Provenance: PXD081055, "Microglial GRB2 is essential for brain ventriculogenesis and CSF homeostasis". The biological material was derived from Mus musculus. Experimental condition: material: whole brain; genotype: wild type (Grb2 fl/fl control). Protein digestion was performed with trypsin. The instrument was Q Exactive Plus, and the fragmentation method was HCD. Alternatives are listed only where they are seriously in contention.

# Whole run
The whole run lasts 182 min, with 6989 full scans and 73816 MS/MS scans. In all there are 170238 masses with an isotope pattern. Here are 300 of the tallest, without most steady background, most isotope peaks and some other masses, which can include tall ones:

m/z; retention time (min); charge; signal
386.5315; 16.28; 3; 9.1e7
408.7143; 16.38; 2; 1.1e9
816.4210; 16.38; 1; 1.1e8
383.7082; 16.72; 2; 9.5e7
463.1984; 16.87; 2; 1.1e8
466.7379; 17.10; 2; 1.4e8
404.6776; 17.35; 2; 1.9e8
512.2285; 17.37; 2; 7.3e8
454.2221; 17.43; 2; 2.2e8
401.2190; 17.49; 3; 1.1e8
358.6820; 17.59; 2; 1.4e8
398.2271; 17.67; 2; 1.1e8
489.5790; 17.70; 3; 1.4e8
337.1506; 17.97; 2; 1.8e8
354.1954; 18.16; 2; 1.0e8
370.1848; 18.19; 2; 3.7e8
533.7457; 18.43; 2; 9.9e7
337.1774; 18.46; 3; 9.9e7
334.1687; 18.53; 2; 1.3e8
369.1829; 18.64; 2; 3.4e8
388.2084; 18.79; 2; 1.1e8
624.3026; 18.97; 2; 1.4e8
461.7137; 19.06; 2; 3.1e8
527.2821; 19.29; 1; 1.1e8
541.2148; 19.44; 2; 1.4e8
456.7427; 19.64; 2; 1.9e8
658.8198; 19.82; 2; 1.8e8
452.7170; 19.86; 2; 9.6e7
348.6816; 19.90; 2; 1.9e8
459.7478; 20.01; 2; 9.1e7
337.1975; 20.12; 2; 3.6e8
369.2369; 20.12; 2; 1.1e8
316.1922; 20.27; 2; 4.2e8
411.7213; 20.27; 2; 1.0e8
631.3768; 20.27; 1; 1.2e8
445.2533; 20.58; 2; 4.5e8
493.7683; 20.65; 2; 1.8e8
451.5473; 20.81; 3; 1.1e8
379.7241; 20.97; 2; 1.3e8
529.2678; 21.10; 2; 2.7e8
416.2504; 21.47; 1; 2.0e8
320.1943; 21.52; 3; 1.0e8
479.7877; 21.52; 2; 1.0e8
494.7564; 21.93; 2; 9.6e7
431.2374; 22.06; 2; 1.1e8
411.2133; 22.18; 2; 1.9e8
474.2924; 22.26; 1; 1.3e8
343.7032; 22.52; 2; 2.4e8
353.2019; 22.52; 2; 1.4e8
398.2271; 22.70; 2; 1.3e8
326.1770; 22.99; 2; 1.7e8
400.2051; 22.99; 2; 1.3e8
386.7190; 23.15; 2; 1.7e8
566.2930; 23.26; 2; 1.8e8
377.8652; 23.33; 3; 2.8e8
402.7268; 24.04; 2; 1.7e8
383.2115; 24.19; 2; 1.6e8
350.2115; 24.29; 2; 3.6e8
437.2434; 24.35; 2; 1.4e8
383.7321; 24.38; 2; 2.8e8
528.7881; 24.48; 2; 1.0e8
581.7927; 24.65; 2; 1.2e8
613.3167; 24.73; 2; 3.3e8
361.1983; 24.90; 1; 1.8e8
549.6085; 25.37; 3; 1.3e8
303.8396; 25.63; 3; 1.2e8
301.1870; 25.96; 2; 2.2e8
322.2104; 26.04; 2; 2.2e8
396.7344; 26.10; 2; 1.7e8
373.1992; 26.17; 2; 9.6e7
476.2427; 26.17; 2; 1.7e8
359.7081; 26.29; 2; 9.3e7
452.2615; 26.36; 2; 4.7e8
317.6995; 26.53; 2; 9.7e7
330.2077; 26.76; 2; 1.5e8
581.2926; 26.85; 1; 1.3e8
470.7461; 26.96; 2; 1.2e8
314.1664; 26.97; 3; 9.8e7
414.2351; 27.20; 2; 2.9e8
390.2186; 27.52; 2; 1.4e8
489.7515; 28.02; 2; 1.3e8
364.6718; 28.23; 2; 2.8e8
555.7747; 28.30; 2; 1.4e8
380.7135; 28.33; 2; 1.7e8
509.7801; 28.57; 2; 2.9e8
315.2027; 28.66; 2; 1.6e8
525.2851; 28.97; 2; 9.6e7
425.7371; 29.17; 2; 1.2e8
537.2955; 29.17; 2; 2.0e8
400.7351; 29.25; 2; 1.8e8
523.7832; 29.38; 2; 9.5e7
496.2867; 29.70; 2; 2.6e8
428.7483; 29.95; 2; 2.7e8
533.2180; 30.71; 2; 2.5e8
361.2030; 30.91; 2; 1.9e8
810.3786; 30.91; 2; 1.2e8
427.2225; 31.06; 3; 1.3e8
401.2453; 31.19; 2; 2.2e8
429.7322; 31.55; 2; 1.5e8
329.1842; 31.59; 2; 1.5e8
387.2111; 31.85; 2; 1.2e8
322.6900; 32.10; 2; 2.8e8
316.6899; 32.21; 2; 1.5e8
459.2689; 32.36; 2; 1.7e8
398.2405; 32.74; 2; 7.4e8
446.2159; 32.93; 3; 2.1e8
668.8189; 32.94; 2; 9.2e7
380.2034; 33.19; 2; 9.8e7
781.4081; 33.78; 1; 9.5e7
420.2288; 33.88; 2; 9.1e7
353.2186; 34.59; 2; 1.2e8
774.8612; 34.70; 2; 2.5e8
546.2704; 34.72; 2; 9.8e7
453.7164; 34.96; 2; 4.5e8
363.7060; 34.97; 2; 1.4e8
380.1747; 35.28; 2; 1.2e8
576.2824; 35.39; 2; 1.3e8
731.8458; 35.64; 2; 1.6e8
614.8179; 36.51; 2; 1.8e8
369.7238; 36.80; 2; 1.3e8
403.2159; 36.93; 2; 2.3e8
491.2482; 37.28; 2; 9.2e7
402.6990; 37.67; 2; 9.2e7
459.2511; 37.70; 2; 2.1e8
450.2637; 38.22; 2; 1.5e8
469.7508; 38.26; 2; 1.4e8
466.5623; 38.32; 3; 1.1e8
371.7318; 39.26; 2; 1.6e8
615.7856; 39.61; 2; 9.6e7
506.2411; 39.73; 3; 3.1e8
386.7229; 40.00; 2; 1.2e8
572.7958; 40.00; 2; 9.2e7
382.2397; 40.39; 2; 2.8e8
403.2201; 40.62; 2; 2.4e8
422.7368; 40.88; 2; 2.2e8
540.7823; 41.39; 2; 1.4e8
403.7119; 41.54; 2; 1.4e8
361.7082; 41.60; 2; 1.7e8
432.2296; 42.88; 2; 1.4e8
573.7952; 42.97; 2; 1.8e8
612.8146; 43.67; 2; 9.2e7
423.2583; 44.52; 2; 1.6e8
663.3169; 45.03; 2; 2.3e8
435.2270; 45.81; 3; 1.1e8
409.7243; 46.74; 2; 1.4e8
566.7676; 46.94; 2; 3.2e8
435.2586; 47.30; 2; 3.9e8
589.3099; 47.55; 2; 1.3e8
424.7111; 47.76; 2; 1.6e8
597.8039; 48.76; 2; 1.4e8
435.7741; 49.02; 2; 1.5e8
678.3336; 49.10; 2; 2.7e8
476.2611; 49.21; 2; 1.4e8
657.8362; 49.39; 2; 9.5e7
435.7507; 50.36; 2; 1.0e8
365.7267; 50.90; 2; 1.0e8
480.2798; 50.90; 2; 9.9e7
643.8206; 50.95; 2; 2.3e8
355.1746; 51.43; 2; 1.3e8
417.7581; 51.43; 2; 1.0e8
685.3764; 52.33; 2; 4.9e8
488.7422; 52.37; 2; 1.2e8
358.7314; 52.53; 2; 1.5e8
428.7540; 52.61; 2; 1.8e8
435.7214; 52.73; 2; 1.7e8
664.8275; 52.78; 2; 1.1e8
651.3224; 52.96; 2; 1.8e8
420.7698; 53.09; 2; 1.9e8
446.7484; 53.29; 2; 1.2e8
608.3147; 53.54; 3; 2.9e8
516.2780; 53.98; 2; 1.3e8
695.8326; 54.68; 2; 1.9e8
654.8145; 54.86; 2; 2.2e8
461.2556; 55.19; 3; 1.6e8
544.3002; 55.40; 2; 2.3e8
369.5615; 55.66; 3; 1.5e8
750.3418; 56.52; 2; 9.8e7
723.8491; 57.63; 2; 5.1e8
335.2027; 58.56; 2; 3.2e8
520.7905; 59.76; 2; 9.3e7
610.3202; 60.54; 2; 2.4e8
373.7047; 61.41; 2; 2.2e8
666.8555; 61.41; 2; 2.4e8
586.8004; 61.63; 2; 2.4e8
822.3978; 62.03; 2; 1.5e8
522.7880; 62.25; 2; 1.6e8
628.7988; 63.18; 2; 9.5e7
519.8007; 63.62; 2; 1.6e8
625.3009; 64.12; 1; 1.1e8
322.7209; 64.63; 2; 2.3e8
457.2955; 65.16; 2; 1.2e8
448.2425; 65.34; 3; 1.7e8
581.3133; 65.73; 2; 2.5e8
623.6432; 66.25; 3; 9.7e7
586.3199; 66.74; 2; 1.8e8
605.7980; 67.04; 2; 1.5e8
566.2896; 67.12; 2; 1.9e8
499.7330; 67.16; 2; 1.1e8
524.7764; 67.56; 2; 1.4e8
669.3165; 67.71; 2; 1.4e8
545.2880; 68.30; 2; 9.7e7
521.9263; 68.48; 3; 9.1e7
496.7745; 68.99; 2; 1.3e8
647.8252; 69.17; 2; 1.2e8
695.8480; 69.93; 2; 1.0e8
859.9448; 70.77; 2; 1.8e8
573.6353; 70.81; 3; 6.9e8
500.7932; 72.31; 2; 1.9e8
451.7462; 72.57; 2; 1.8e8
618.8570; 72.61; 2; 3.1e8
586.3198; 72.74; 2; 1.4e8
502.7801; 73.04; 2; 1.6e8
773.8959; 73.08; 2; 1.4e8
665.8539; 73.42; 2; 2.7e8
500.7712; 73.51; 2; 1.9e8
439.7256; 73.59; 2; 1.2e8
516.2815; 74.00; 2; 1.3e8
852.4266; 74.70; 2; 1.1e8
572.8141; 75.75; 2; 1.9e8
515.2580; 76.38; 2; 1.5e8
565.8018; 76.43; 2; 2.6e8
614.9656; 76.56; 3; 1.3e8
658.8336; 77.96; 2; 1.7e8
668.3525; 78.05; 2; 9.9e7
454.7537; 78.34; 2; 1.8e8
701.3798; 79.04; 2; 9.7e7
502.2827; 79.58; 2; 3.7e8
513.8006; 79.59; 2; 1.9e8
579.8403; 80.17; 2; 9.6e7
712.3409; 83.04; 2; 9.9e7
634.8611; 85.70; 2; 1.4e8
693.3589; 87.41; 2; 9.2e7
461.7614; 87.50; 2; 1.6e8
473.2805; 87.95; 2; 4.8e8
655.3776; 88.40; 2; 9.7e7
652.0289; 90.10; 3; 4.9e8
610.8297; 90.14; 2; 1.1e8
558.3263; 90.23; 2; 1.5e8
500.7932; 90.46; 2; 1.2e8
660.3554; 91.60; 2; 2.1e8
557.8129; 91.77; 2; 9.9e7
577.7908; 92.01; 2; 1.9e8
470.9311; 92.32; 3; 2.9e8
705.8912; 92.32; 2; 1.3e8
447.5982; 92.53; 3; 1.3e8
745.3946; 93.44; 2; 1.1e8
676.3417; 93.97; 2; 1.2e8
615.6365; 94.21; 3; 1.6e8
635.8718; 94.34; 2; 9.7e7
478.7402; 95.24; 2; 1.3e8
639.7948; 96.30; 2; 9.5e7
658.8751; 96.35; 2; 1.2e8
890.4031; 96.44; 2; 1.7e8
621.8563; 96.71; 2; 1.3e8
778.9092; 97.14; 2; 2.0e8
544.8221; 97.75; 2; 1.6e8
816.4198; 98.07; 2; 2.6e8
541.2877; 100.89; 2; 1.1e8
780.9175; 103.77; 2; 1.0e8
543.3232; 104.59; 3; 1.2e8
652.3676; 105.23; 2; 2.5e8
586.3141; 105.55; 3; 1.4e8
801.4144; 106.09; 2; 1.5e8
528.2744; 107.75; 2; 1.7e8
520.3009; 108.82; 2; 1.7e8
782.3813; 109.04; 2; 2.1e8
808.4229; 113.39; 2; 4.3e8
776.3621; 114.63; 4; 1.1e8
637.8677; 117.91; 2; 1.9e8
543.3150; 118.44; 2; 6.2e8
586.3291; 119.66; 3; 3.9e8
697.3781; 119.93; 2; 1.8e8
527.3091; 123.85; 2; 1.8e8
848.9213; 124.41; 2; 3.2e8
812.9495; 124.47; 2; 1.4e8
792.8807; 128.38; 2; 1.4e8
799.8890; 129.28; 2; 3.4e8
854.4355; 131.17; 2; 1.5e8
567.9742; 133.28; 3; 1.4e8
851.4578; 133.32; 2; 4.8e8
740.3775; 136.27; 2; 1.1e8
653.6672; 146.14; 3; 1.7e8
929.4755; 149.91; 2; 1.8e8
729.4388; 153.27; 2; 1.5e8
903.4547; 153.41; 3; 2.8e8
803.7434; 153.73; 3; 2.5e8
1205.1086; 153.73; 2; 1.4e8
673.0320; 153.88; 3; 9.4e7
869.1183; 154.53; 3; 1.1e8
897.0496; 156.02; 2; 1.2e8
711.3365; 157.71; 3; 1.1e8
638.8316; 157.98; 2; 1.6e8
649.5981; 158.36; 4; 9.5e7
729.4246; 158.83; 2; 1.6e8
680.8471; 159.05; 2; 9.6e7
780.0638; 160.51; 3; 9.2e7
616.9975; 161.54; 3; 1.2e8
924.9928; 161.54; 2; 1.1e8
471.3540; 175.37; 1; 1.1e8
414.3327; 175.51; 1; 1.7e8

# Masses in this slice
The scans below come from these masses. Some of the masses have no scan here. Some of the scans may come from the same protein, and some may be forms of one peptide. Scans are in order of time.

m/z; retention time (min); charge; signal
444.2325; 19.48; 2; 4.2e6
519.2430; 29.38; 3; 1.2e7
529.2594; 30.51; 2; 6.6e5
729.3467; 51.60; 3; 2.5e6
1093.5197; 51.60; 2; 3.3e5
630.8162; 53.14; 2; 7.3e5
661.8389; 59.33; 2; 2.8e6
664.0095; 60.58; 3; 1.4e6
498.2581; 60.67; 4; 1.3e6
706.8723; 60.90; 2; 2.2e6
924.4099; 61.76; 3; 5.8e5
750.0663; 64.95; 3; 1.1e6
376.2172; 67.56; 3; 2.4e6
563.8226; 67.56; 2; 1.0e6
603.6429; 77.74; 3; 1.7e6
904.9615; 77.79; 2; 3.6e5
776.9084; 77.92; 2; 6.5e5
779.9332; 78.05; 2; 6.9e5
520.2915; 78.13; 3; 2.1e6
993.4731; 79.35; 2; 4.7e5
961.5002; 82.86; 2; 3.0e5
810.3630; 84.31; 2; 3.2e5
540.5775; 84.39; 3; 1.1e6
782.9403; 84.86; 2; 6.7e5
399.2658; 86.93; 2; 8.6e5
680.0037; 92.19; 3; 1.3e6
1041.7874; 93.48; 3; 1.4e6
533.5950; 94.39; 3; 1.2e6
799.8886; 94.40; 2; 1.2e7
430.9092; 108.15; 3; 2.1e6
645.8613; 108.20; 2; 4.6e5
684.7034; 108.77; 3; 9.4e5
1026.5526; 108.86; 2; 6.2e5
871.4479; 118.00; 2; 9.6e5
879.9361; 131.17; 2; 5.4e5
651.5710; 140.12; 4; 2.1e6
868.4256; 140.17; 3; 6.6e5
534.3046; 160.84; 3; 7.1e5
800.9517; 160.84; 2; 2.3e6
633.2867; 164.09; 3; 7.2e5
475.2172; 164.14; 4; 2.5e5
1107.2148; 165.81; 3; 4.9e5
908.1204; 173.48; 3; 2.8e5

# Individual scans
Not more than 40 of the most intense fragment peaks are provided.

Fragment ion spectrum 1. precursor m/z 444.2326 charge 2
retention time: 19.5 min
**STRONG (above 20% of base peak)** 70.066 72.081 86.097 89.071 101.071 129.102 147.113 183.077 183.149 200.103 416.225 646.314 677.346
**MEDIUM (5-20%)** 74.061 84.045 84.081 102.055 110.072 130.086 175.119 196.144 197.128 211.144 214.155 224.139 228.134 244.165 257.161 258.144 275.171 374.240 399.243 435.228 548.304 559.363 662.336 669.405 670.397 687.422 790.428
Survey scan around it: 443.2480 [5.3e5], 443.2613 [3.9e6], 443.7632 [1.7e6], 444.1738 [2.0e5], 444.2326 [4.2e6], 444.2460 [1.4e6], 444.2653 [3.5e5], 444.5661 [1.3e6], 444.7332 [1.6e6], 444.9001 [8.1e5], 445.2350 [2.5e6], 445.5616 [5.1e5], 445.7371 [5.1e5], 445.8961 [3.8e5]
Identified fragments: imm(P) = 70.066 | imm(T) = 74.061 | imm(E-18) = 84.045 | imm(L/I) = 86.097 | a1 = 101.071 | imm(E) = 102.055 | y1 = 175.119 | y4-17^2 = 200.103 | a2 = 214.155 | b2-18 = 224.139 | y4 = 416.225 | parent-18^2 = 435.228 | y6 = 646.314
ID: QLTEPSGR, probability 0.90
From: Phospholipid transfer protein C2CD2L (C2cd2l, Q80X80)

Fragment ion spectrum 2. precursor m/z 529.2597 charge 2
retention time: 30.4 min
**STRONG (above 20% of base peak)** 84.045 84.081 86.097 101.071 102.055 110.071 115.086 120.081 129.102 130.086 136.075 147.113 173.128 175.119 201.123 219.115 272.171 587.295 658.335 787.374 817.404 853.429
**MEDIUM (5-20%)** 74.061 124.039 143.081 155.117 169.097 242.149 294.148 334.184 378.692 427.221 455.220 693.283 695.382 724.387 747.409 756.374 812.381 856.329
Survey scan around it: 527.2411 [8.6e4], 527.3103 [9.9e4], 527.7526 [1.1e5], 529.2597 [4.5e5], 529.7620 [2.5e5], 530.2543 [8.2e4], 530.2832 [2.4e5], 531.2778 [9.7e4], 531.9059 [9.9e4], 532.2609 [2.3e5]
Identified fragments: imm(E-18) = 84.045 | imm(Q) = 101.071 | imm(E) = 102.055 | a2 = 115.086 | b2 = 143.081 | y1 = 175.119 | y2 = 272.171 | y5^2 = 294.148 | y5 = 587.295 | y6 = 658.335 | y7 = 787.374
ID: AAQEAPSMPR, probability 0.99
From: 2-aminoethanethiol dioxygenase (Ado, A0AA74KTB8)

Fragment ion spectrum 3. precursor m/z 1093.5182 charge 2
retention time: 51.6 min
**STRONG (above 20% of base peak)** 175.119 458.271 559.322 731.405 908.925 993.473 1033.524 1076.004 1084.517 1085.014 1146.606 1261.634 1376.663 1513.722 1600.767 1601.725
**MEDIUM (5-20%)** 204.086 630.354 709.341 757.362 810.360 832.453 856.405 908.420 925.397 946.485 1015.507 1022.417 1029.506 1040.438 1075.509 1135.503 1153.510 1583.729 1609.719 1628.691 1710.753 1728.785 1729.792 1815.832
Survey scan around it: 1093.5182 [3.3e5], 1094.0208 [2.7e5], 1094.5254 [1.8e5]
Identified fragments: y1 = 175.119 | y4 = 458.271 | y5 = 559.322 | y6 = 630.354 | y7 = 731.405 | y14^2 = 757.362 | b8 = 810.360 | y8 = 832.453 | y16-17^2 = 856.405 | y17^2 = 908.420 | y17^2 iso1 = 908.925 | b9 = 925.397 | y9 = 946.485 | y19^2 = 993.473 | y10-18 = 1015.507 | b10-18 = 1022.417 | y10 = 1033.524 | b10 = 1040.438 | parent-18^2 = 1084.517 | parent-17^2 = 1085.014 | b11-18 = 1135.503 | y11 = 1146.606 | b11 = 1153.510 | y12 = 1261.634 | y13 = 1376.663 | y14 = 1513.722 | y15-17 = 1583.729 | y15 = 1600.767 | b16-18 = 1609.719 | b17-18 = 1710.753 | b17 = 1728.785 | b17 iso1 = 1729.792 | y17 = 1815.832
ID: EAGLSQSHDDLSNTTATPSVR, probability 0.99
From: Phospholipid transfer protein C2CD2L (C2cd2l, Q80X80)

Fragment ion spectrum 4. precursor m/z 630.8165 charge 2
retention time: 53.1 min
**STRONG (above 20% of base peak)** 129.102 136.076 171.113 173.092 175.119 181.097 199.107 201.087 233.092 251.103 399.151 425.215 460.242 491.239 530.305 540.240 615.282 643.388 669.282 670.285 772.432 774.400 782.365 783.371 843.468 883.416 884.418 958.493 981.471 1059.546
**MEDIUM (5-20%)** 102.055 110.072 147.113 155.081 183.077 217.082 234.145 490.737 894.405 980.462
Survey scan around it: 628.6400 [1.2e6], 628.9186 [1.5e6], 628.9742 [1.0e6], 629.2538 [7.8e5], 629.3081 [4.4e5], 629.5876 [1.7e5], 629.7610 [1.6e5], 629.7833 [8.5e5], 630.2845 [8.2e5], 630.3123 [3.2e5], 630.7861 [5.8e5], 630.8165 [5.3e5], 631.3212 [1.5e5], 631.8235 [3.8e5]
Identified fragments: a1 = 102.055 | a2 = 173.092 | y1 = 175.119 | b2-18 = 183.077 | b2 = 201.087 | b4-18 = 399.151 | y4 = 530.305 | y5 = 643.388 | y6 = 772.432 | y7 = 843.468 | y8 = 958.493 | y9 = 1059.546
ID: EATDAELNQLR as its M+1 isotope, probability 0.90

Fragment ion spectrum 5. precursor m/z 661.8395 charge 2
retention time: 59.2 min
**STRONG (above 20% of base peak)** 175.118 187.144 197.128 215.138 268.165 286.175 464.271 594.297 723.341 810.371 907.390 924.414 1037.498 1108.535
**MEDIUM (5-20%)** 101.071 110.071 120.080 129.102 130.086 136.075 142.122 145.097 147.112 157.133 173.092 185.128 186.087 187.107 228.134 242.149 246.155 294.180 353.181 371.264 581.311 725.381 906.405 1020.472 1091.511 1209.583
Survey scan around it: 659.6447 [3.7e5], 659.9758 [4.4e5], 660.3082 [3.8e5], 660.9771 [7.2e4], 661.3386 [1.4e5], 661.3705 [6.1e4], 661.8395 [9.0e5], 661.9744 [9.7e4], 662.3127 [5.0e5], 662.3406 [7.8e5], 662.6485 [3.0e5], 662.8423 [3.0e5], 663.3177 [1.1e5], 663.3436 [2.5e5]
Identified fragments: imm(F) = 120.080 | int TA-28 = 145.097 | int AL-28 = 157.133 | int TA = 173.092 | y1 = 175.118 | int AL = 185.128 | a2 = 187.144 | b2-18 = 197.128 | b2 = 215.138 | int LN = 228.134 | y2 = 246.155 | b3-18 = 268.165 | b3 = 286.175 | y5 = 594.297 | y6 = 723.341 | y7 = 810.371 | y8-18 = 906.405 | y8-17 = 907.390 | y8 = 924.414 | y9-17 = 1020.472 | y9 = 1037.498 | y10-17 = 1091.511 | y10 = 1108.535 | y11 = 1209.583
ID: ITALNSESNFAR, probability 0.99
From: Citrate synthase, mitochondrial (Cs, Q9CZU6)

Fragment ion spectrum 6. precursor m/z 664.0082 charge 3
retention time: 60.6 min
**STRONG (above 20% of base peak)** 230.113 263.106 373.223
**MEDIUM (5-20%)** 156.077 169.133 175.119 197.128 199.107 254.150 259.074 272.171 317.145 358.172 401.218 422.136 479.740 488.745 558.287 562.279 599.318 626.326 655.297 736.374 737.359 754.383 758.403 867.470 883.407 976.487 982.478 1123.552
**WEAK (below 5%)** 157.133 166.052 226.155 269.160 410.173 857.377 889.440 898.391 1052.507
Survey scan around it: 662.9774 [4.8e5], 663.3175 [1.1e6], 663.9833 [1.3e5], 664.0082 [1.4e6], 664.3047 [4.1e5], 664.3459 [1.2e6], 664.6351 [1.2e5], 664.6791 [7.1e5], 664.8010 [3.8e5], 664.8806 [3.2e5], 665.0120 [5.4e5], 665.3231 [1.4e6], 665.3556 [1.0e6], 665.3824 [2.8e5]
Identified fragments: y1 = 156.077 | b2 = 226.155 | int AGT = 230.113 | y2 = 269.160 | int QTQ = 358.172 | b10-18^2 = 479.740 | b10^2 = 488.745 | b11^2 = 562.279 | y5 = 626.326 | y6-18 = 736.374 | y6-17 = 737.359 | y6 = 754.383 | y7 = 867.470 | b10 = 976.487 | b11 = 1123.552
ID: PKPHSEAGTAFIQTQQLH, probability 0.90
From: Pyruvate kinase PKM (Pkm, P52480)

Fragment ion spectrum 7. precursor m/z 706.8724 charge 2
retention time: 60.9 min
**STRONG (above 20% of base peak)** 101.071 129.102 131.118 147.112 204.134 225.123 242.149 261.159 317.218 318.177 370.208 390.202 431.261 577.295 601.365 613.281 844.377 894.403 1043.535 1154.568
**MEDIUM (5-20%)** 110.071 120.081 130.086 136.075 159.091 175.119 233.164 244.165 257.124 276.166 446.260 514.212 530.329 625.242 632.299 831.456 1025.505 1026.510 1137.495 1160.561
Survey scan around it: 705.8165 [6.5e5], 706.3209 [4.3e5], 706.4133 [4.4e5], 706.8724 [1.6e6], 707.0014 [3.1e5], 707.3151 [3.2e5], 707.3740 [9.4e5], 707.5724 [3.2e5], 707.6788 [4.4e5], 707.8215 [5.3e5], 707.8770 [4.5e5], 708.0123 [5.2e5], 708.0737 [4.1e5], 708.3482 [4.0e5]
Identified fragments: imm(Q) = 101.071 | y1-18 = 129.102 | y1-17 = 130.086 | y1 = 147.112 | y2 = 204.134 | b2-17 = 225.123 | b2 = 242.149 | int QQ = 257.124 | y3 = 318.177 | b3 = 370.208 | y4 = 431.261 | int PDTEA = 514.212 | y5 = 530.329 | y11-18^2 = 577.295 | y6 = 601.365 | int PDTEAV = 613.281 | y8 = 831.456 | y10-17 = 1026.510 | y10 = 1043.535 | y11-17 = 1154.568
ID: LQQPDTEAVLNGK, probability 0.99
From: Methylosome subunit pICln (Clns1a, Q61189)

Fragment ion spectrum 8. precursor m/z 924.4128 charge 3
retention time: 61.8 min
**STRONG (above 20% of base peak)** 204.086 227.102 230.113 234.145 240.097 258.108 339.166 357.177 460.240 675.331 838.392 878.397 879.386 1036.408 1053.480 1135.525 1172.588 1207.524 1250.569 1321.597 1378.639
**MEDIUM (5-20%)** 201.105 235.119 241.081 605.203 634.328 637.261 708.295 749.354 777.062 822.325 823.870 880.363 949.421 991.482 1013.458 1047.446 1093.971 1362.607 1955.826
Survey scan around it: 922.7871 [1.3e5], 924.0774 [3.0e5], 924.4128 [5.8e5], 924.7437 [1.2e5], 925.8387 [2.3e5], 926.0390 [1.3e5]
Identified fragments: int PE = 227.102 | a2 = 230.113 | y2 = 234.145 | b2-18 = 240.097 | b2-17 = 241.081 | b2 = 258.108 | b3-18 = 339.166 | b3 = 357.177 | y4 = 460.240 | int PMC[+57.0215]TD = 605.203 | y6 = 675.331 | y7 = 838.392 | y8-17 = 949.421 | y18^2 = 1013.458 | y9 = 1053.480 | y10-17 = 1135.525 | y21^2 = 1207.524 | y12 = 1378.639
ID: QEVPMC[+57.0215]TDSESKPEVSQYTNPESK as its M+1 isotope, probability 0.90
From: Constitutive coactivator of peroxisome proliferator-activated receptor gamma (Fam120b, Q6RI63)

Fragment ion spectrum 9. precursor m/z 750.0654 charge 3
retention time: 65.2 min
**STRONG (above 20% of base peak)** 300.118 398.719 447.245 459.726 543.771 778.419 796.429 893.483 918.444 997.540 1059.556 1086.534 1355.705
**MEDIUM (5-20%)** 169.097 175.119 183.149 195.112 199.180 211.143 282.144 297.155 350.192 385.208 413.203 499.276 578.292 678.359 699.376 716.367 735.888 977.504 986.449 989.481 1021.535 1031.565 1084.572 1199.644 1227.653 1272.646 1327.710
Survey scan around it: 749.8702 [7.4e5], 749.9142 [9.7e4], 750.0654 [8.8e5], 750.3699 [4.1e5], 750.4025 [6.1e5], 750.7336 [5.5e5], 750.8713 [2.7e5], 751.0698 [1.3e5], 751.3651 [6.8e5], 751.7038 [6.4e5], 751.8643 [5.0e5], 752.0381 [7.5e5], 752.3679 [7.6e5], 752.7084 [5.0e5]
Identified fragments: int PA = 169.097 | y1 = 175.119 | int PP = 195.112 | int PPS = 282.144 | int PAQ = 297.155 | y7^2 = 350.192 | y8^2 = 398.719 | y9^2 = 447.245 | int PPSPAQ = 578.292 | b14^2 = 678.359 | y7 = 699.376 | y15^2 = 735.888 | b8 = 778.419 | y8 = 796.429 | y9 = 893.483 | y10 = 1021.535 | a11 = 1031.565 | b11 = 1059.556 | a13 = 1199.644 | b13 = 1227.653 | a14 = 1327.710 | b14 = 1355.705
ID: SSGPRPPVPPSPAQPPPGVSPSR, probability 0.90
From: Adapter molecule crk (Crk, Q64010)

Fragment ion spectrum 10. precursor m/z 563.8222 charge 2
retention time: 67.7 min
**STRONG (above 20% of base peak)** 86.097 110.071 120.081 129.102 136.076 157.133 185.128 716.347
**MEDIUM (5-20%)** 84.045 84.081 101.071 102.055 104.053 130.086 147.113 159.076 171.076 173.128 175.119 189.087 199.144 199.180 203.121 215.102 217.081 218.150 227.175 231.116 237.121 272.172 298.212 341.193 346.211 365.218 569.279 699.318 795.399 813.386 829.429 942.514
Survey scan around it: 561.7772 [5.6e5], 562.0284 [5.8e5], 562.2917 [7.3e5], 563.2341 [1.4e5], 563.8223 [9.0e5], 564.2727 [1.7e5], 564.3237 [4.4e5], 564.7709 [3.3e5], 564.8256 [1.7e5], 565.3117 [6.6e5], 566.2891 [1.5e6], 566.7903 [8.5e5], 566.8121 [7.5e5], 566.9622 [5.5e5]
Identified fragments: imm(K-17) = 84.081 | imm(L/I) = 86.097 | imm(H) = 110.071 | imm(F) = 120.081 | y1-18 = 129.102 | y1-17 = 130.086 | y1 = 147.113 | a2 = 157.133 | b2 = 185.128 | int IL-28 = 199.180 | int IL = 227.175 | b3 = 298.212 | y3 = 341.193 | y5 = 569.279 | y6-17 = 699.318 | y6 = 716.347 | y7 = 829.429 | y8 = 942.514
ID: AILIFNNHGK, probability 0.99
From: AP-3 complex subunit sigma-1 (Ap3s1, Q9DCR2)

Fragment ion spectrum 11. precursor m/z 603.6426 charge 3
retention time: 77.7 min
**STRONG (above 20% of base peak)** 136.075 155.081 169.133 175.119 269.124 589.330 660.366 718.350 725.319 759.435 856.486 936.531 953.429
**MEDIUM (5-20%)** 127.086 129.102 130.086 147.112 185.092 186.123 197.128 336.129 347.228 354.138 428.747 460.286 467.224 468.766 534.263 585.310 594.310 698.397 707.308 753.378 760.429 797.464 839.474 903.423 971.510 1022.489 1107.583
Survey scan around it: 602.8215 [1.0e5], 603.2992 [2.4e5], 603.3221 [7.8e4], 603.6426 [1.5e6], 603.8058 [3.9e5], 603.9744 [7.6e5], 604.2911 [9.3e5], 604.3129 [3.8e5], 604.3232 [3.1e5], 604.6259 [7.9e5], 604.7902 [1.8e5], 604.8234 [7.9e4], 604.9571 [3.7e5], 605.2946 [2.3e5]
Identified fragments: int PV-28 = 169.133 | y1 = 175.119 | int PV = 197.128 | b3-18 = 336.129 | b3 = 354.138 | y8^2 = 428.747 | y4 = 460.286 | b4 = 467.224 | y5 = 589.330 | y6 = 660.366 | b7-18 = 707.308 | b7 = 725.319 | y7 = 759.435 | y8 = 856.486 | b9 = 953.429 | y9 = 971.510
ID: ESHLSNGLDPVAETAIR, probability 0.99
From: Phospholipid transfer protein C2CD2L (C2cd2l, Q80X80)

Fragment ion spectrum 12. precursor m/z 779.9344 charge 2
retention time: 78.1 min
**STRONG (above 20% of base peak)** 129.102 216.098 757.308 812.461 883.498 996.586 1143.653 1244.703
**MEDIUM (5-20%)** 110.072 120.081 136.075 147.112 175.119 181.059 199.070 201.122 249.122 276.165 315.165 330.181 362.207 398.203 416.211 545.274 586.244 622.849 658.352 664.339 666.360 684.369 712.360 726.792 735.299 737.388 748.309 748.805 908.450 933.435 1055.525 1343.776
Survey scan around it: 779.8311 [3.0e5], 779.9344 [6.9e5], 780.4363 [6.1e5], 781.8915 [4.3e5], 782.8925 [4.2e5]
Identified fragments: imm(F) = 120.081 | y1-18 = 129.102 | y1 = 147.112 | b2-17 = 199.070 | int VT = 201.122 | b2 = 216.098 | int TF = 249.122 | b3 = 315.165 | int TFL = 362.207 | b4-18 = 398.203 | b4 = 416.211 | b5-18 = 545.274 | y11^2 = 622.849 | b6-18 = 658.352 | int PVTRPD = 666.360 | y7 = 812.461 | y8 = 883.498 | y9 = 996.586 | y10 = 1143.653 | y11 = 1244.703 | y12 = 1343.776
ID: SQVTFLAPVTRPDK, probability 0.99
From: Oxaloacetate tautomerase Fahd2a, mitochondrial (Fahd2a, Q3TC72)

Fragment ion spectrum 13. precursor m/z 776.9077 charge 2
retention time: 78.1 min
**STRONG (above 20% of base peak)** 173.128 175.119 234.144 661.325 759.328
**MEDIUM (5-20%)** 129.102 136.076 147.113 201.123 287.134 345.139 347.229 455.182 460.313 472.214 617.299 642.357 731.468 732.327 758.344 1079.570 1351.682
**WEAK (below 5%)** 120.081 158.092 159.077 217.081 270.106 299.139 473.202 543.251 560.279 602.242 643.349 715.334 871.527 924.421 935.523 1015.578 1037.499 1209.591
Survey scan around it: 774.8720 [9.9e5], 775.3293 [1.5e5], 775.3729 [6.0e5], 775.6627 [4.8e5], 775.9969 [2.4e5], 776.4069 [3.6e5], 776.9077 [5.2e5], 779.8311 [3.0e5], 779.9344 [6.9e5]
Identified fragments: no assignments
ID: not identified

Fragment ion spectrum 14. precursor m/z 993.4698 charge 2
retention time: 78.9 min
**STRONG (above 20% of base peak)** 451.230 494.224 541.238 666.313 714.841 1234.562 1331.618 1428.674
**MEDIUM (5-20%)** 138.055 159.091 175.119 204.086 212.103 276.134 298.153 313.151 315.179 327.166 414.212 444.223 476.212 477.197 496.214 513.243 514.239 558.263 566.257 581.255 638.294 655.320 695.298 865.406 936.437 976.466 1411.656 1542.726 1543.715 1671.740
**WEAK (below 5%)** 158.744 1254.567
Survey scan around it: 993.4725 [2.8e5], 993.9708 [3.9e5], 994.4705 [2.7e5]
Identified fragments: imm(W) = 159.091 | y1 = 175.119 | int NP = 212.103 | b2-17 = 298.153 | b2 = 315.179 | b3 = 444.223 | y3 = 451.230 | b4-17 = 541.238 | b4 = 558.263 | y4 = 566.257 | b5-17 = 638.294 | b5 = 655.320 | y12^2 = 666.313 | y5 = 695.298 | y13^2 = 714.841 | y7 = 865.406 | y8 = 936.437 | y11 = 1234.562 | y12 = 1331.618 | y13-17 = 1411.656 | y13 = 1428.674 | y14 = 1542.726 | y15 = 1671.740
ID: KWENPPPSNAGLEDFER, probability 0.98
From: cAMP-dependent protein kinase catalytic subunit beta (Prkacb, P68181)

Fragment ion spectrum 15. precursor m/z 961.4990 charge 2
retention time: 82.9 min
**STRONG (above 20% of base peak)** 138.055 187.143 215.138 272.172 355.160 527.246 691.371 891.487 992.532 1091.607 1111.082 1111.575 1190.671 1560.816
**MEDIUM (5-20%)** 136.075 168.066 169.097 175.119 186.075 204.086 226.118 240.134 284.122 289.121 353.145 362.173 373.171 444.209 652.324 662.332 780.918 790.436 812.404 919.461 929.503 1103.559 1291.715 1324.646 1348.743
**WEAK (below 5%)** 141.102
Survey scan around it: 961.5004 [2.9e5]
Identified fragments: y1 = 175.119 | a2 = 187.143 | b2 = 215.138 | b3 = 362.173 | int DGTV = 373.171 | y6 = 691.371 | y15^2 = 780.918 | y7 = 790.436 | y8 = 891.487 | parent-64^2 = 929.503 | y9 = 992.532 | y10 = 1091.607 | y11 = 1190.671 | y12 = 1291.715 | y13 = 1348.743 | y15 = 1560.816
ID: TIM[+15.9949]PDGTVVTTVTTVQSR, probability 0.99
From: Phospholipid transfer protein C2CD2L (C2cd2l, Q80X80)

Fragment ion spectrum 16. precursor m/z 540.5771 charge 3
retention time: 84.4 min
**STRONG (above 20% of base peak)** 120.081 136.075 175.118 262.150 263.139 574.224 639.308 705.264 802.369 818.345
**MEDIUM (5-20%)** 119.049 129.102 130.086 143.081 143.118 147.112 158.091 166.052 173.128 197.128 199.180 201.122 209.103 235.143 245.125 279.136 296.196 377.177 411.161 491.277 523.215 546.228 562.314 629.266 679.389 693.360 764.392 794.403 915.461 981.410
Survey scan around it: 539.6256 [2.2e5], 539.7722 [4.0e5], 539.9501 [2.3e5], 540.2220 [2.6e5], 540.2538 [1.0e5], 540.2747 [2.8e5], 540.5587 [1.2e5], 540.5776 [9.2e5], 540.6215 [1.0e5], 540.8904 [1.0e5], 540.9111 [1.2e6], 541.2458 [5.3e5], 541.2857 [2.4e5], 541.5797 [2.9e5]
Identified fragments: imm(Y) = 136.075 | y1-17 = 158.091 | y1 = 175.118 | b2 = 209.103 | int YV-28 = 235.143 | y2-17 = 245.125 | y2 = 262.150 | int YV = 263.139 | y3 = 377.177 | b4 = 411.161 | y4-17 = 523.215 | a5 = 546.228 | b5 = 574.224 | y5 = 639.308 | b6 = 705.264 | y6 = 802.369 | b7 = 818.345 | y7 = 915.461 | b8 = 981.410
ID: AHSDYMLYVYDSR, probability 0.99
From: a variant or close relative of Cell adhesion molecule 1 (Cadm1, Q8R5M8)

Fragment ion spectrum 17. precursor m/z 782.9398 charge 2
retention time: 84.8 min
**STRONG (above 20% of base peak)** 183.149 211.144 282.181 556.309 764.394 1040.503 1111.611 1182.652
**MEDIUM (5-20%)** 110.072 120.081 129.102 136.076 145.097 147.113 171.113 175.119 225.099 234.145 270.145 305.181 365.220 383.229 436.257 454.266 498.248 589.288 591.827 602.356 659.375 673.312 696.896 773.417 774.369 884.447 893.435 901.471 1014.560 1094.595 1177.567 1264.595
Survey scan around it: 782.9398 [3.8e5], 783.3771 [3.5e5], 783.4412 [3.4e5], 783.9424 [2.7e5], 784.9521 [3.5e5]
Identified fragments: no assignments
ID: no reliable match
Several fragments fit a peptide of similar m/z: VAMSHFEPSEYIR/2 at m/z 783.38, with b2 = 171.113 | y1 = 175.119 | b6 = 673.312 | y6 = 764.394 | y7 = 893.435 | y8 = 1040.503 | y9 = 1177.567 | y10 = 1264.595

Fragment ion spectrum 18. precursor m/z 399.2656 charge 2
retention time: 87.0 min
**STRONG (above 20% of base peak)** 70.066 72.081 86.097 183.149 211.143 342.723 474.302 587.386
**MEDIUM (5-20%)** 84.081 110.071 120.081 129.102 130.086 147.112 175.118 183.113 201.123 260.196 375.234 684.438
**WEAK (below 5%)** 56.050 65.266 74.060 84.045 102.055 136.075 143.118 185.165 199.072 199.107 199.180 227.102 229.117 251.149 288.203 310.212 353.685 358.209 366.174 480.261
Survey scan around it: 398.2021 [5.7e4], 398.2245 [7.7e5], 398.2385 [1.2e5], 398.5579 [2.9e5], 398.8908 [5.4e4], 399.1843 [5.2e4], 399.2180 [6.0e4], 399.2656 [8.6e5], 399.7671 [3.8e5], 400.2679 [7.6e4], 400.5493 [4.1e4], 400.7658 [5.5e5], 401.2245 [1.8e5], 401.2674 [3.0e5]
Identified fragments: imm(P) = 70.066 | imm(V) = 72.081 | imm(L/I) = 86.097 | y1 = 175.118 | int SL-18 = 183.113 | a2 = 183.149 | int SL = 201.123 | b2 = 211.143 | y2 = 288.203 | int PLV = 310.212 | y6^2 = 342.723 | y3-17 = 358.209 | y3 = 375.234 | y4 = 474.302 | y5 = 587.386 | y6 = 684.438
ID: LPLVSLR, probability 0.99
From: Intermembrane lipid transfer protein VPS13A (Vps13a, Q5H8C4)

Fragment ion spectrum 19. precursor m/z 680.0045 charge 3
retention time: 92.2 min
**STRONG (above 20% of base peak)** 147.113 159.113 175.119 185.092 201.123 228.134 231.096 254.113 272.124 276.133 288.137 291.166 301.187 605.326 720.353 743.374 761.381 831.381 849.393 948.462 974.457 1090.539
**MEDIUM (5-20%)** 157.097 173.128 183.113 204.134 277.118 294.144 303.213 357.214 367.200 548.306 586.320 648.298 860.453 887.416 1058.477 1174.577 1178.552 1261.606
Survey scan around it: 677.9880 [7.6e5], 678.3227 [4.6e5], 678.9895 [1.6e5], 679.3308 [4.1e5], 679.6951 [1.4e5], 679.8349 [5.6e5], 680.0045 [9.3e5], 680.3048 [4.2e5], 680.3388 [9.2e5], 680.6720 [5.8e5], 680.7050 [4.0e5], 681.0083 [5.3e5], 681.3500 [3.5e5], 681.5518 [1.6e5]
Identified fragments: y1 = 147.113 | int VT-28 = 173.128 | int VT-18 = 183.113 | b4-17^2 = 185.092 | int VT = 201.123 | int TE = 231.096 | y3 = 291.166 | y6 = 548.306 | y7 = 605.326 | b6 = 648.298 | y8 = 720.353 | b7-18 = 743.374 | b7 = 761.381 | y9-18 = 831.381 | y9 = 849.393 | b8 = 860.453 | y10 = 948.462 | b10 = 1090.539 | y12 = 1178.552
ID: EKGADFLVTEVEN[+0.9840]GGSLGSK, probability 0.99
From: Pyruvate kinase PKM (Pkm, P52480)

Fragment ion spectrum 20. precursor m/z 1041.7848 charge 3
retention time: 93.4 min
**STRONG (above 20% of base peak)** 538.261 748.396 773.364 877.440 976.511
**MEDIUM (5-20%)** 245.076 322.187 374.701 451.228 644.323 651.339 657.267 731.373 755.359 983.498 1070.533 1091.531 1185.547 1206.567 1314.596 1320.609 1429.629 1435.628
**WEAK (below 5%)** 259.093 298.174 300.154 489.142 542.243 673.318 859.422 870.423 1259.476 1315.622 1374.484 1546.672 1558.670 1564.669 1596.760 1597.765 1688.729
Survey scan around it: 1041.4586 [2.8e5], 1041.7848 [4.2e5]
Identified fragments: int DE = 245.076 | int EE = 259.093 | int PLS = 298.174 | b3 = 300.154 | y2 = 322.187 | y6^2 = 374.701 | y3 = 451.228 | int DEDE = 489.142 | y4 = 538.261 | int PLSDE = 542.243 | b6 = 644.323 | y5 = 651.339 | int PLSDED = 657.267 | y6-17 = 731.373 | y6 = 748.396 | b7-18 = 755.359 | b7 = 773.364 | y7-18 = 859.422 | b8 = 870.423 | y7 = 877.440 | y8 = 976.511 | b9 = 983.498 | b10 = 1070.533 | y9 = 1091.531 | b11 = 1185.547 | y10 = 1206.567 | b12 = 1314.596 | y11 = 1320.609 | b13 = 1429.629 | y12 = 1435.628 | y13-18 = 1546.672 | b14 = 1558.670 | y13 = 1564.669
ID: LGEESKEPLSDEDEEDNDDVEPISEFR as its M+1 isotope, probability 0.90

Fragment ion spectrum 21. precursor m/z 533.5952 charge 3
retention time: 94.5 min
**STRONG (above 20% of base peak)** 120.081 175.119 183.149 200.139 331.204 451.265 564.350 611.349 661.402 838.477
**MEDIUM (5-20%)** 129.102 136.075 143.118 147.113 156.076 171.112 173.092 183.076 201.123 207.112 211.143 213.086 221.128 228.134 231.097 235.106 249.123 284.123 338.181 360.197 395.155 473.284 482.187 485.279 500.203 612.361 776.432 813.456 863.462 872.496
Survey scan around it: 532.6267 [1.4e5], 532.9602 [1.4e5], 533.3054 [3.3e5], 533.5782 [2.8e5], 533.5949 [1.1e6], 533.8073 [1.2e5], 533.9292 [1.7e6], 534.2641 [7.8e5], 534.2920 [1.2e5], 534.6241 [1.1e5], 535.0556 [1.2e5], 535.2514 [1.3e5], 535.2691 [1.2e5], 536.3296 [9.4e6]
Identified fragments: imm(F) = 120.081 | imm(Y) = 136.075 | a2 = 173.092 | y1 = 175.119 | b2-18 = 183.076 | int PI-28 = 183.149 | int SF-28 = 207.112 | int PI = 211.143 | int DP = 213.086 | int TE = 231.097 | int SF = 235.106 | b3-18 = 284.123 | y5^2 = 331.204 | y2 = 338.181 | y3 = 451.265 | b5-18 = 500.203 | y4 = 564.350 | y5 = 661.402 | y6 = 776.432 | y7 = 863.462
ID: EATESFASDPILYR, probability 0.99
From: Pyruvate kinase PKM (Pkm, P52480)

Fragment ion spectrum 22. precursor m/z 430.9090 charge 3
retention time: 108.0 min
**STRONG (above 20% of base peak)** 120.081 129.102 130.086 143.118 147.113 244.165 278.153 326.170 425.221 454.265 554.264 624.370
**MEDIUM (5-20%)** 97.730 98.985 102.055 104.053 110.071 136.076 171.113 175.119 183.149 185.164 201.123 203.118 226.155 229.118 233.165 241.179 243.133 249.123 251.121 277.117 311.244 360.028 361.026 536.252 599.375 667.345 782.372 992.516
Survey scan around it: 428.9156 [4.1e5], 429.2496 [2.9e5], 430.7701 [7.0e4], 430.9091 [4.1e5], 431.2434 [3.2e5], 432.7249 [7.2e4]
Identified fragments: imm(E) = 102.055 | imm(M) = 104.053 | imm(F) = 120.081 | y1-18 = 129.102 | y1-17 = 130.086 | a2 = 143.118 | y1 = 147.113 | b2 = 171.113 | int LD-28 = 201.123 | int KP = 226.155 | int LD = 229.118 | int IE = 243.133 | int EF-28 = 249.123 | int EF = 277.117 | y2 = 278.153 | int PLD = 326.170 | y3 = 425.221 | int KPLD = 454.265 | y4-18 = 536.252 | y4 = 554.264 | b6 = 624.370 | y5 = 667.345 | y6 = 782.372 | y8 = 992.516
ID: GLKPLDIEFMK, probability 0.99
From: Septin-7 (Septin7, O55131)

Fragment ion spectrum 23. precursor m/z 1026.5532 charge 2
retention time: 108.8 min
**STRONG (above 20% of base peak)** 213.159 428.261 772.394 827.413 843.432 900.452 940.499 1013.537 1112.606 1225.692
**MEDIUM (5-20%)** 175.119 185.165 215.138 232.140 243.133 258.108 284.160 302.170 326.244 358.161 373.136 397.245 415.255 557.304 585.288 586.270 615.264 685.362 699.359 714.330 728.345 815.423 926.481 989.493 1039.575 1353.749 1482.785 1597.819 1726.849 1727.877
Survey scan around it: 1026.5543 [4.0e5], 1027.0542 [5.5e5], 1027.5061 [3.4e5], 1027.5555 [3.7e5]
Identified fragments: y1 = 175.119 | a2 = 185.165 | b2 = 213.159 | int IE-28 = 215.138 | y2 = 232.140 | int IE = 243.133 | int EQ = 258.108 | b3 = 326.244 | int IED = 358.161 | int DEQ = 373.136 | y4 = 428.261 | y5 = 557.304 | y6 = 685.362 | b6 = 699.359 | y7 = 772.394 | b7 = 827.413 | y8 = 843.432 | y9 = 900.452 | b8 = 940.499 | y10 = 1013.537 | b9 = 1039.575 | y11 = 1112.606 | y12 = 1225.692 | y13 = 1353.749 | y14 = 1482.785 | y15 = 1597.819 | y16 = 1726.849
ID: VIIEDEQLVLGASQEPVGR, probability 0.99
From: Twinfilin-2 (Twf2, Q9Z0P5)

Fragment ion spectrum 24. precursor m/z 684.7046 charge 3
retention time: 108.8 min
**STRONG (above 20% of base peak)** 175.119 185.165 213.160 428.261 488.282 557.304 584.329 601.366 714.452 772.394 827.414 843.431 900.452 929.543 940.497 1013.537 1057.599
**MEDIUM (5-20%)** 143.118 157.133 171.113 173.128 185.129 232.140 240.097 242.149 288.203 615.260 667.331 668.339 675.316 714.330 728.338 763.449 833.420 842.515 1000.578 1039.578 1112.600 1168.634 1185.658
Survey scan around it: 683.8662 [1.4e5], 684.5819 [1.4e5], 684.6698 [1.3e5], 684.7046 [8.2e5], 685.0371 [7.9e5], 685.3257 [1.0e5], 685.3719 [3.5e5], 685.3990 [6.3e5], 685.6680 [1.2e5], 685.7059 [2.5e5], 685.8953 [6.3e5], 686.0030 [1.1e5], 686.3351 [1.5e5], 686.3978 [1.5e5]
The same neutral mass as scan 23, at another charge and at about the same time. Recurring here: that scan's y2, y4, y5, y7, y8, y9, y10 and y11.
Identified fragments: int LG-28 = 143.118 | int LG = 171.113 | y1 = 175.119 | a2 = 185.165 | b2 = 213.160 | y2 = 232.140 | int QL = 242.149 | y4 = 428.261 | y5 = 557.304 | y6-17 = 668.339 | y7 = 772.394 | b7 = 827.414 | y8 = 843.431 | y9 = 900.452 | b8 = 940.497 | y10 = 1013.537 | y11 = 1112.600
ID: VIIEDEQLVLGASQEPVGR, probability 0.99
From: Twinfilin-2 (Twf2, Q9Z0P5)

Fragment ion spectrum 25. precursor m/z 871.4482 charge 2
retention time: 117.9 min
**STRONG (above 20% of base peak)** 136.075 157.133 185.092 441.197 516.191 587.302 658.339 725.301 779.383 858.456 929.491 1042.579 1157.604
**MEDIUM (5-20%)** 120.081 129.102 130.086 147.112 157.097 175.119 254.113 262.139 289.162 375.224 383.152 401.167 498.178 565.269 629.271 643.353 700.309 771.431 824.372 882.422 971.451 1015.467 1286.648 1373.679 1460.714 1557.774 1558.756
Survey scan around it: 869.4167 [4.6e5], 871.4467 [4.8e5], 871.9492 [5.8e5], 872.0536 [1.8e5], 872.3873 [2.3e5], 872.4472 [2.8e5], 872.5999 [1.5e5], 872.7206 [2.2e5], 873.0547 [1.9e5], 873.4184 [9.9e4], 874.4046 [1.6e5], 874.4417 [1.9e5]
Identified fragments: y1-18 = 129.102 | y1-17 = 130.086 | y1 = 147.112 | int PS-28 = 157.097 | a2 = 157.133 | int PS = 185.092 | y2 = 262.139 | y3 = 375.224 | int PSSE = 401.167 | int PDLD = 441.197 | int PSSED = 516.191 | y5 = 587.302 | y6 = 658.339 | b7 = 700.309 | y7 = 771.431 | y15^2 = 779.383 | y8 = 858.456 | y9 = 929.491 | y10 = 1042.579 | y11 = 1157.604 | y12 = 1286.648 | y13 = 1373.679 | y14 = 1460.714 | y15 = 1557.774
ID: ALPSSEDLASLAPDLDK, probability 0.99
From: Dynamin-like GTPase OPA1, mitochondrial (Opa1, P58281)

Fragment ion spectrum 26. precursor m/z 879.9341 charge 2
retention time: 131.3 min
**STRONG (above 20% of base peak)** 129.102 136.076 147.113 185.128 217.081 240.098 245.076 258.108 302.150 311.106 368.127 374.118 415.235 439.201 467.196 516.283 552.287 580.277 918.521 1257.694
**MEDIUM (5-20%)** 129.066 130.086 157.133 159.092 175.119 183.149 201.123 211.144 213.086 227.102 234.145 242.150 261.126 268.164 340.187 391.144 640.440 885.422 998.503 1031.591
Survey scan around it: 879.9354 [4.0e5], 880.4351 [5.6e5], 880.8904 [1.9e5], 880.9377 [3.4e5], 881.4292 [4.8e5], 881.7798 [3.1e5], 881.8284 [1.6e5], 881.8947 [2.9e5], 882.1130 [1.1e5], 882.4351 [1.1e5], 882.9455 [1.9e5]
Identified fragments: y1-18 = 129.102 | y1-17 = 130.086 | y1 = 147.113 | a2 = 217.081 | b2 = 245.076 | int PEL = 340.187 | b3 = 374.118 | y8 = 918.521 | y9 = 1031.591 | y11 = 1257.694
ID: DEEQPELSTVEELIK, probability 0.90
From: Phospholipid transfer protein C2CD2L (C2cd2l, Q80X80)

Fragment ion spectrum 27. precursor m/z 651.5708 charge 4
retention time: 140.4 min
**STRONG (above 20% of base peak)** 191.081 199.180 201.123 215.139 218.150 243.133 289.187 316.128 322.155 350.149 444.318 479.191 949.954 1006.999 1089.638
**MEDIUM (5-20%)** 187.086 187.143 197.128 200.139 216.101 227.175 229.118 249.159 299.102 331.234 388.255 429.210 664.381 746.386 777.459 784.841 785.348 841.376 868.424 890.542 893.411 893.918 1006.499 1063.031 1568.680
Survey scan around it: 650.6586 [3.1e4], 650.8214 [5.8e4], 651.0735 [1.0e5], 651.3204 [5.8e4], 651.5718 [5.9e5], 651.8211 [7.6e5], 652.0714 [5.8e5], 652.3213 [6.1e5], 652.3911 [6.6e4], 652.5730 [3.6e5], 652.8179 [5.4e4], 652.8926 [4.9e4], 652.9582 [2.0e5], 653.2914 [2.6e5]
Identified fragments: y2-18 = 200.139 | y2-17 = 201.123 | y2 = 218.150 | y3 = 289.187 | a2 = 322.155 | b2 = 350.149 | y4 = 388.255 | int WEL = 429.210 | b3 = 479.191 | y14^2 = 746.386 | b6 = 868.424 | y17^2 = 949.954 | y18^2 = 1006.499 | y18^2 iso1 = 1006.999 | y19^2 = 1063.031
ID: YWELIYEDCM[+15.9949]DLIAKLPCVAAK, probability 0.90
From: Citrate synthase, mitochondrial (Cs, Q9CZU6)

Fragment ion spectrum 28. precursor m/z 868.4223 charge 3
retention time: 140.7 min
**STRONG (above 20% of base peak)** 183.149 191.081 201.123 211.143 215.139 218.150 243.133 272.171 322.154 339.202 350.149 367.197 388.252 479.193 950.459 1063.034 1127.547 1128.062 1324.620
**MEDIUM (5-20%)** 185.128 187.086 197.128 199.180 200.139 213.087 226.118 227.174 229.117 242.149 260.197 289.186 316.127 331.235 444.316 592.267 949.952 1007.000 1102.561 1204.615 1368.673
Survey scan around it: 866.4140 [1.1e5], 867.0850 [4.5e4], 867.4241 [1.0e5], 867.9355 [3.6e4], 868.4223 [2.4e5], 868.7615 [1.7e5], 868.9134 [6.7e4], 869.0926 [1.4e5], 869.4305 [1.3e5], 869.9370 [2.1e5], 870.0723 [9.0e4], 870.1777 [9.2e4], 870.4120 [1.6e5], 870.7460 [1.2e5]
The same neutral mass as scan 27, at another charge and at about the same time. Recurring here: scan 27's b2, b3, y2, y3, y4, y17^2 and y19^2.
Identified fragments: y2-18 = 200.139 | y2-17 = 201.123 | y2 = 218.150 | int VAA = 242.149 | y3 = 289.186 | a2 = 322.154 | b2 = 350.149 | y4 = 388.252 | b3 = 479.193 | b4 = 592.267 | y17^2 = 949.952 | y19^2 = 1063.034 | y20^2 = 1127.547
ID: YWELIYEDCM[+15.9949]DLIAKLPCVAAK, probability 0.90
From: Citrate synthase, mitochondrial (Cs, Q9CZU6)

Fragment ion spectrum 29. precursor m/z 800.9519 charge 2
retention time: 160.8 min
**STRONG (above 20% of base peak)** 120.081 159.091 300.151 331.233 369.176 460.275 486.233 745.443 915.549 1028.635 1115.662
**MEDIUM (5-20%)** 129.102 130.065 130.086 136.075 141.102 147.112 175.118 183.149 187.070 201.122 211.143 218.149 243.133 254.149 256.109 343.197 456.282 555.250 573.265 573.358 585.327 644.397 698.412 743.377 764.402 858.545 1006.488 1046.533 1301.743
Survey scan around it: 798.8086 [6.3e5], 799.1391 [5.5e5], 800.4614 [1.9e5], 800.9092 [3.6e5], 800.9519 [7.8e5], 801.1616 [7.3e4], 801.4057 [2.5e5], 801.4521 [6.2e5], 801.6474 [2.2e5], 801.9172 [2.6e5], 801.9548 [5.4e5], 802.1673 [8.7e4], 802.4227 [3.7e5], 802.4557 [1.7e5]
Identified fragments: y1-18 = 129.102 | y1-17 = 130.086 | y1 = 147.112 | imm(W) = 159.091 | b2 = 187.070 | y2-17 = 201.122 | y2 = 218.149 | int IE = 243.133 | b3 = 300.151 | y3 = 331.233 | int GITA = 343.197 | y4 = 460.275 | b4 = 486.233 | b5-18 = 555.250 | b5 = 573.265 | y5 = 573.358 | y6 = 644.397 | b7 = 743.377 | y7 = 745.443 | y9 = 915.549 | y10 = 1028.635 | y11 = 1115.662 | y12 = 1301.743
ID: ADIWSLGITAIELAK, probability 0.99
From: Serine/threonine-protein kinase 24 (Stk24, Q99KH8) (or a close relative)

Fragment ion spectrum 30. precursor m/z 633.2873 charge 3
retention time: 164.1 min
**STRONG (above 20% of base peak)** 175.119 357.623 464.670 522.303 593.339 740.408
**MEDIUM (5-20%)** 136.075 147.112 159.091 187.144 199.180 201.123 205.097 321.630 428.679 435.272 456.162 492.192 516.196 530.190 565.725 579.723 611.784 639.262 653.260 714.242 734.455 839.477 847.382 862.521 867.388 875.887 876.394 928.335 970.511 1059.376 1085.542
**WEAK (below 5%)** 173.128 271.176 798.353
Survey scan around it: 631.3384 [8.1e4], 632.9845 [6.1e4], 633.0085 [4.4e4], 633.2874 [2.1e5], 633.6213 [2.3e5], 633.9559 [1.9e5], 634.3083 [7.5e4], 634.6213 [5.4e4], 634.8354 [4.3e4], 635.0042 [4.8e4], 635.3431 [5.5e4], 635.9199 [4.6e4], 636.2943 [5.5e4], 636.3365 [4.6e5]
Identified fragments: y1 = 175.119 | b2 = 205.097 | y2-17 = 271.176 | y3 = 435.272 | y4 = 522.303 | y5 = 593.339 | b6 = 714.242 | y6 = 740.408 | y7 = 839.477 | y14^2 = 847.382 | y15^2 = 875.887 | y15^2 iso1 = 876.394 | b8 = 928.335 | y8 = 970.511 | b9 = 1059.376 | y9 = 1085.542
ID: FGVEQDVDMVFASFIR with a calcium ion in place of two protons (+37.947 Da) (unlocalised), probability 0.90
From: Pyruvate kinase PKM (Pkm, P52480)

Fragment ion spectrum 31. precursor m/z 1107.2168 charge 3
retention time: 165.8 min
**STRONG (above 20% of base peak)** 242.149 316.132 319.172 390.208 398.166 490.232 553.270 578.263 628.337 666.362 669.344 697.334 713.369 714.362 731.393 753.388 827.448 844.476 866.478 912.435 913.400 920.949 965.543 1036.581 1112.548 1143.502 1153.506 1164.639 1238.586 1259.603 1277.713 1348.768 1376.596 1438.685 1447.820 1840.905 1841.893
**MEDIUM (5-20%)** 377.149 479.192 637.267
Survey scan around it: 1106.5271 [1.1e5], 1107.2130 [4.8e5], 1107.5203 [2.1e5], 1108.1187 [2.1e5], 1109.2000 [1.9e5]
Identified fragments: b4-18 = 377.149 | y13-18^2 = 713.369 | y8 = 912.435 | y17^2 = 920.949 | y10 = 1112.548 | b11 = 1153.506 | y11 = 1259.603 | y17 = 1840.905 | y17 iso1 = 1841.893
ID: YSGSSGWPTMVLVLPGNEALFSLETASDYVK as its M+1 isotope, probability 0.60 or other, probability 0.40
From: E3 ubiquitin-protein ligase MYCBP2 (Mycbp2, Q7TPH6), if the peptide is right

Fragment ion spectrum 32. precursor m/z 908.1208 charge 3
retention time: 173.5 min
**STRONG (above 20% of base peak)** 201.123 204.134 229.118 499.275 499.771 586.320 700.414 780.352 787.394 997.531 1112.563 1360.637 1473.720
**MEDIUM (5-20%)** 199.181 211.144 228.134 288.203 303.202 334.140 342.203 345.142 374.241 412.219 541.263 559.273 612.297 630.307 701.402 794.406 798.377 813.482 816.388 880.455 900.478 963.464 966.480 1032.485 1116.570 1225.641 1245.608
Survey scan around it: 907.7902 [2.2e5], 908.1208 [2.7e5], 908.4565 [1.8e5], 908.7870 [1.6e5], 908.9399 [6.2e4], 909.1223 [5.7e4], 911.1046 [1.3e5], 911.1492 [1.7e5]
Identified fragments: int SL = 201.123 | y2 = 204.134 | int PL = 211.144 | int AVG = 228.134 | int DL = 229.118 | y3 = 303.202 | int FAD = 334.140 | b4 = 345.142 | y4 = 374.241 | int PLSN = 412.219 | y10^2 = 499.275 | b6-18 = 541.263 | b6 = 559.273 | y6 = 586.320 | b7-18 = 612.297 | b7 = 630.307 | y8 = 787.394 | b8-18 = 798.377 | b8 = 816.388 | y9 = 900.478 | b9 = 963.464 | y10 = 997.531 | b10-18 = 1032.485 | y11 = 1112.563 | y12 = 1225.641
ID: AASDLTAWFSLFADLDPLSNPDAVGK as its M+1 isotope, probability 0.99
From: Islet cell autoantigen 1 (Ica1, P97411)

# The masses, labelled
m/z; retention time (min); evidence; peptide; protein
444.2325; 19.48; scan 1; QLTEPSGR; C2cd2l
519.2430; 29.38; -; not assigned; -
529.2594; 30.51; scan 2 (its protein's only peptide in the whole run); AAQEAPSMPR; Ado (rests on one peptide)
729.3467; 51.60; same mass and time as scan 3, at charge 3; EAGLSQSHDDLSNTTATPSVR; C2cd2l
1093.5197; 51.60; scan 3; EAGLSQSHDDLSNTTATPSVR; C2cd2l
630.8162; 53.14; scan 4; EATDAELNQLR as its M+1 isotope; -
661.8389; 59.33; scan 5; ITALNSESNFAR; Cs
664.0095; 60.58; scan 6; PKPHSEAGTAFIQTQQLH; Pkm
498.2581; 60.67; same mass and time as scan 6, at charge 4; PKPHSEAGTAFIQTQQLH; Pkm
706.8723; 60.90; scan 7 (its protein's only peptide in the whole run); LQQPDTEAVLNGK; Clns1a (rests on one peptide)
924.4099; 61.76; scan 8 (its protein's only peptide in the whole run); QEVPMC[+57.0215]TDSESKPEVSQYTNPESK as its M+1 isotope; Fam120b (rests on one peptide)
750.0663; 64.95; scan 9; SSGPRPPVPPSPAQPPPGVSPSR; Crk
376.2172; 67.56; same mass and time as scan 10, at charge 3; AILIFNNHGK; Ap3s1
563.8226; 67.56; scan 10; AILIFNNHGK; Ap3s1
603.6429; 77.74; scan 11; ESHLSNGLDPVAETAIR; C2cd2l
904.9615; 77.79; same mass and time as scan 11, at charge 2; ESHLSNGLDPVAETAIR; C2cd2l
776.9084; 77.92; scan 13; not assigned; -
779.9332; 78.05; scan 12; SQVTFLAPVTRPDK; Fahd2a
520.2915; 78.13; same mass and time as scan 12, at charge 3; SQVTFLAPVTRPDK; Fahd2a
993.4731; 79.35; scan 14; KWENPPPSNAGLEDFER; Prkacb
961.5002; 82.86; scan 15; TIM[+15.9949]PDGTVVTTVTTVQSR; C2cd2l
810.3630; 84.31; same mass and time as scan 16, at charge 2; AHSDYMLYVYDSR; a variant or close relative of Cadm1
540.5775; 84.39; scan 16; AHSDYMLYVYDSR; a variant or close relative of Cadm1
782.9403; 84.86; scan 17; not assigned; -
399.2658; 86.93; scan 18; LPLVSLR; Vps13a
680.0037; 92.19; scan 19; EKGADFLVTEVEN[+0.9840]GGSLGSK; Pkm
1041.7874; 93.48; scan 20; LGEESKEPLSDEDEEDNDDVEPISEFR as its M+1 isotope; -
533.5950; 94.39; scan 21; EATESFASDPILYR; Pkm
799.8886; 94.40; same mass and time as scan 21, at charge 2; EATESFASDPILYR; Pkm
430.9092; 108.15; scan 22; GLKPLDIEFMK; Septin7
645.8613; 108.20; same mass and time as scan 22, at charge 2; GLKPLDIEFMK; Septin7
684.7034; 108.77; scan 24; VIIEDEQLVLGASQEPVGR; Twf2
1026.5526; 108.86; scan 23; VIIEDEQLVLGASQEPVGR; Twf2
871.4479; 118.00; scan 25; ALPSSEDLASLAPDLDK; Opa1
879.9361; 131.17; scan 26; DEEQPELSTVEELIK; C2cd2l
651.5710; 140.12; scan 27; YWELIYEDCM[+15.9949]DLIAKLPCVAAK; Cs
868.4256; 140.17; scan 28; YWELIYEDCM[+15.9949]DLIAKLPCVAAK; Cs
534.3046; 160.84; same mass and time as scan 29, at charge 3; ADIWSLGITAIELAK; Stk24 (or a close relative)
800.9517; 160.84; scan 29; ADIWSLGITAIELAK; Stk24 (or a close relative)
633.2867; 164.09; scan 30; FGVEQDVDMVFASFIR plus a calcium ion in place of two protons (+37.947 Da), site not determined; Pkm
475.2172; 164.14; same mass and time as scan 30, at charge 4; FGVEQDVDMVFASFIR, carrying a calcium ion in place of two protons (+37.947 Da) at an undetermined site; Pkm
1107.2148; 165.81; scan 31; YSGSSGWPTMVLVLPGNEALFSLETASDYVK as its M+1 isotope (uncertain); Mycbp2, if the peptide is right
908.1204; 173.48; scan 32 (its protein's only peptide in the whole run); AASDLTAWFSLFADLDPLSNPDAVGK as its M+1 isotope; Ica1 (rests on one peptide)

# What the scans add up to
- Scans 1, 3, 11, 15 and 26: 5 peptides of Phospholipid transfer protein C2CD2L (C2cd2l, Q80X80). These scans cover residues 229-243, 438-455, 498-522 and 656-676 of its 706 residues.
- Scans 5, 27 and 28: 2 peptides of Citrate synthase, mitochondrial (Cs, Q9CZU6). These scans cover residues 172-183 and 194-215 of its 464 residues.
- Scans 6, 19, 21 and 30: 4 peptides of Pyruvate kinase PKM (Pkm, P52480). These scans cover residues 2-19, 93-106, 187-206 and 231-246 of its 531 residues.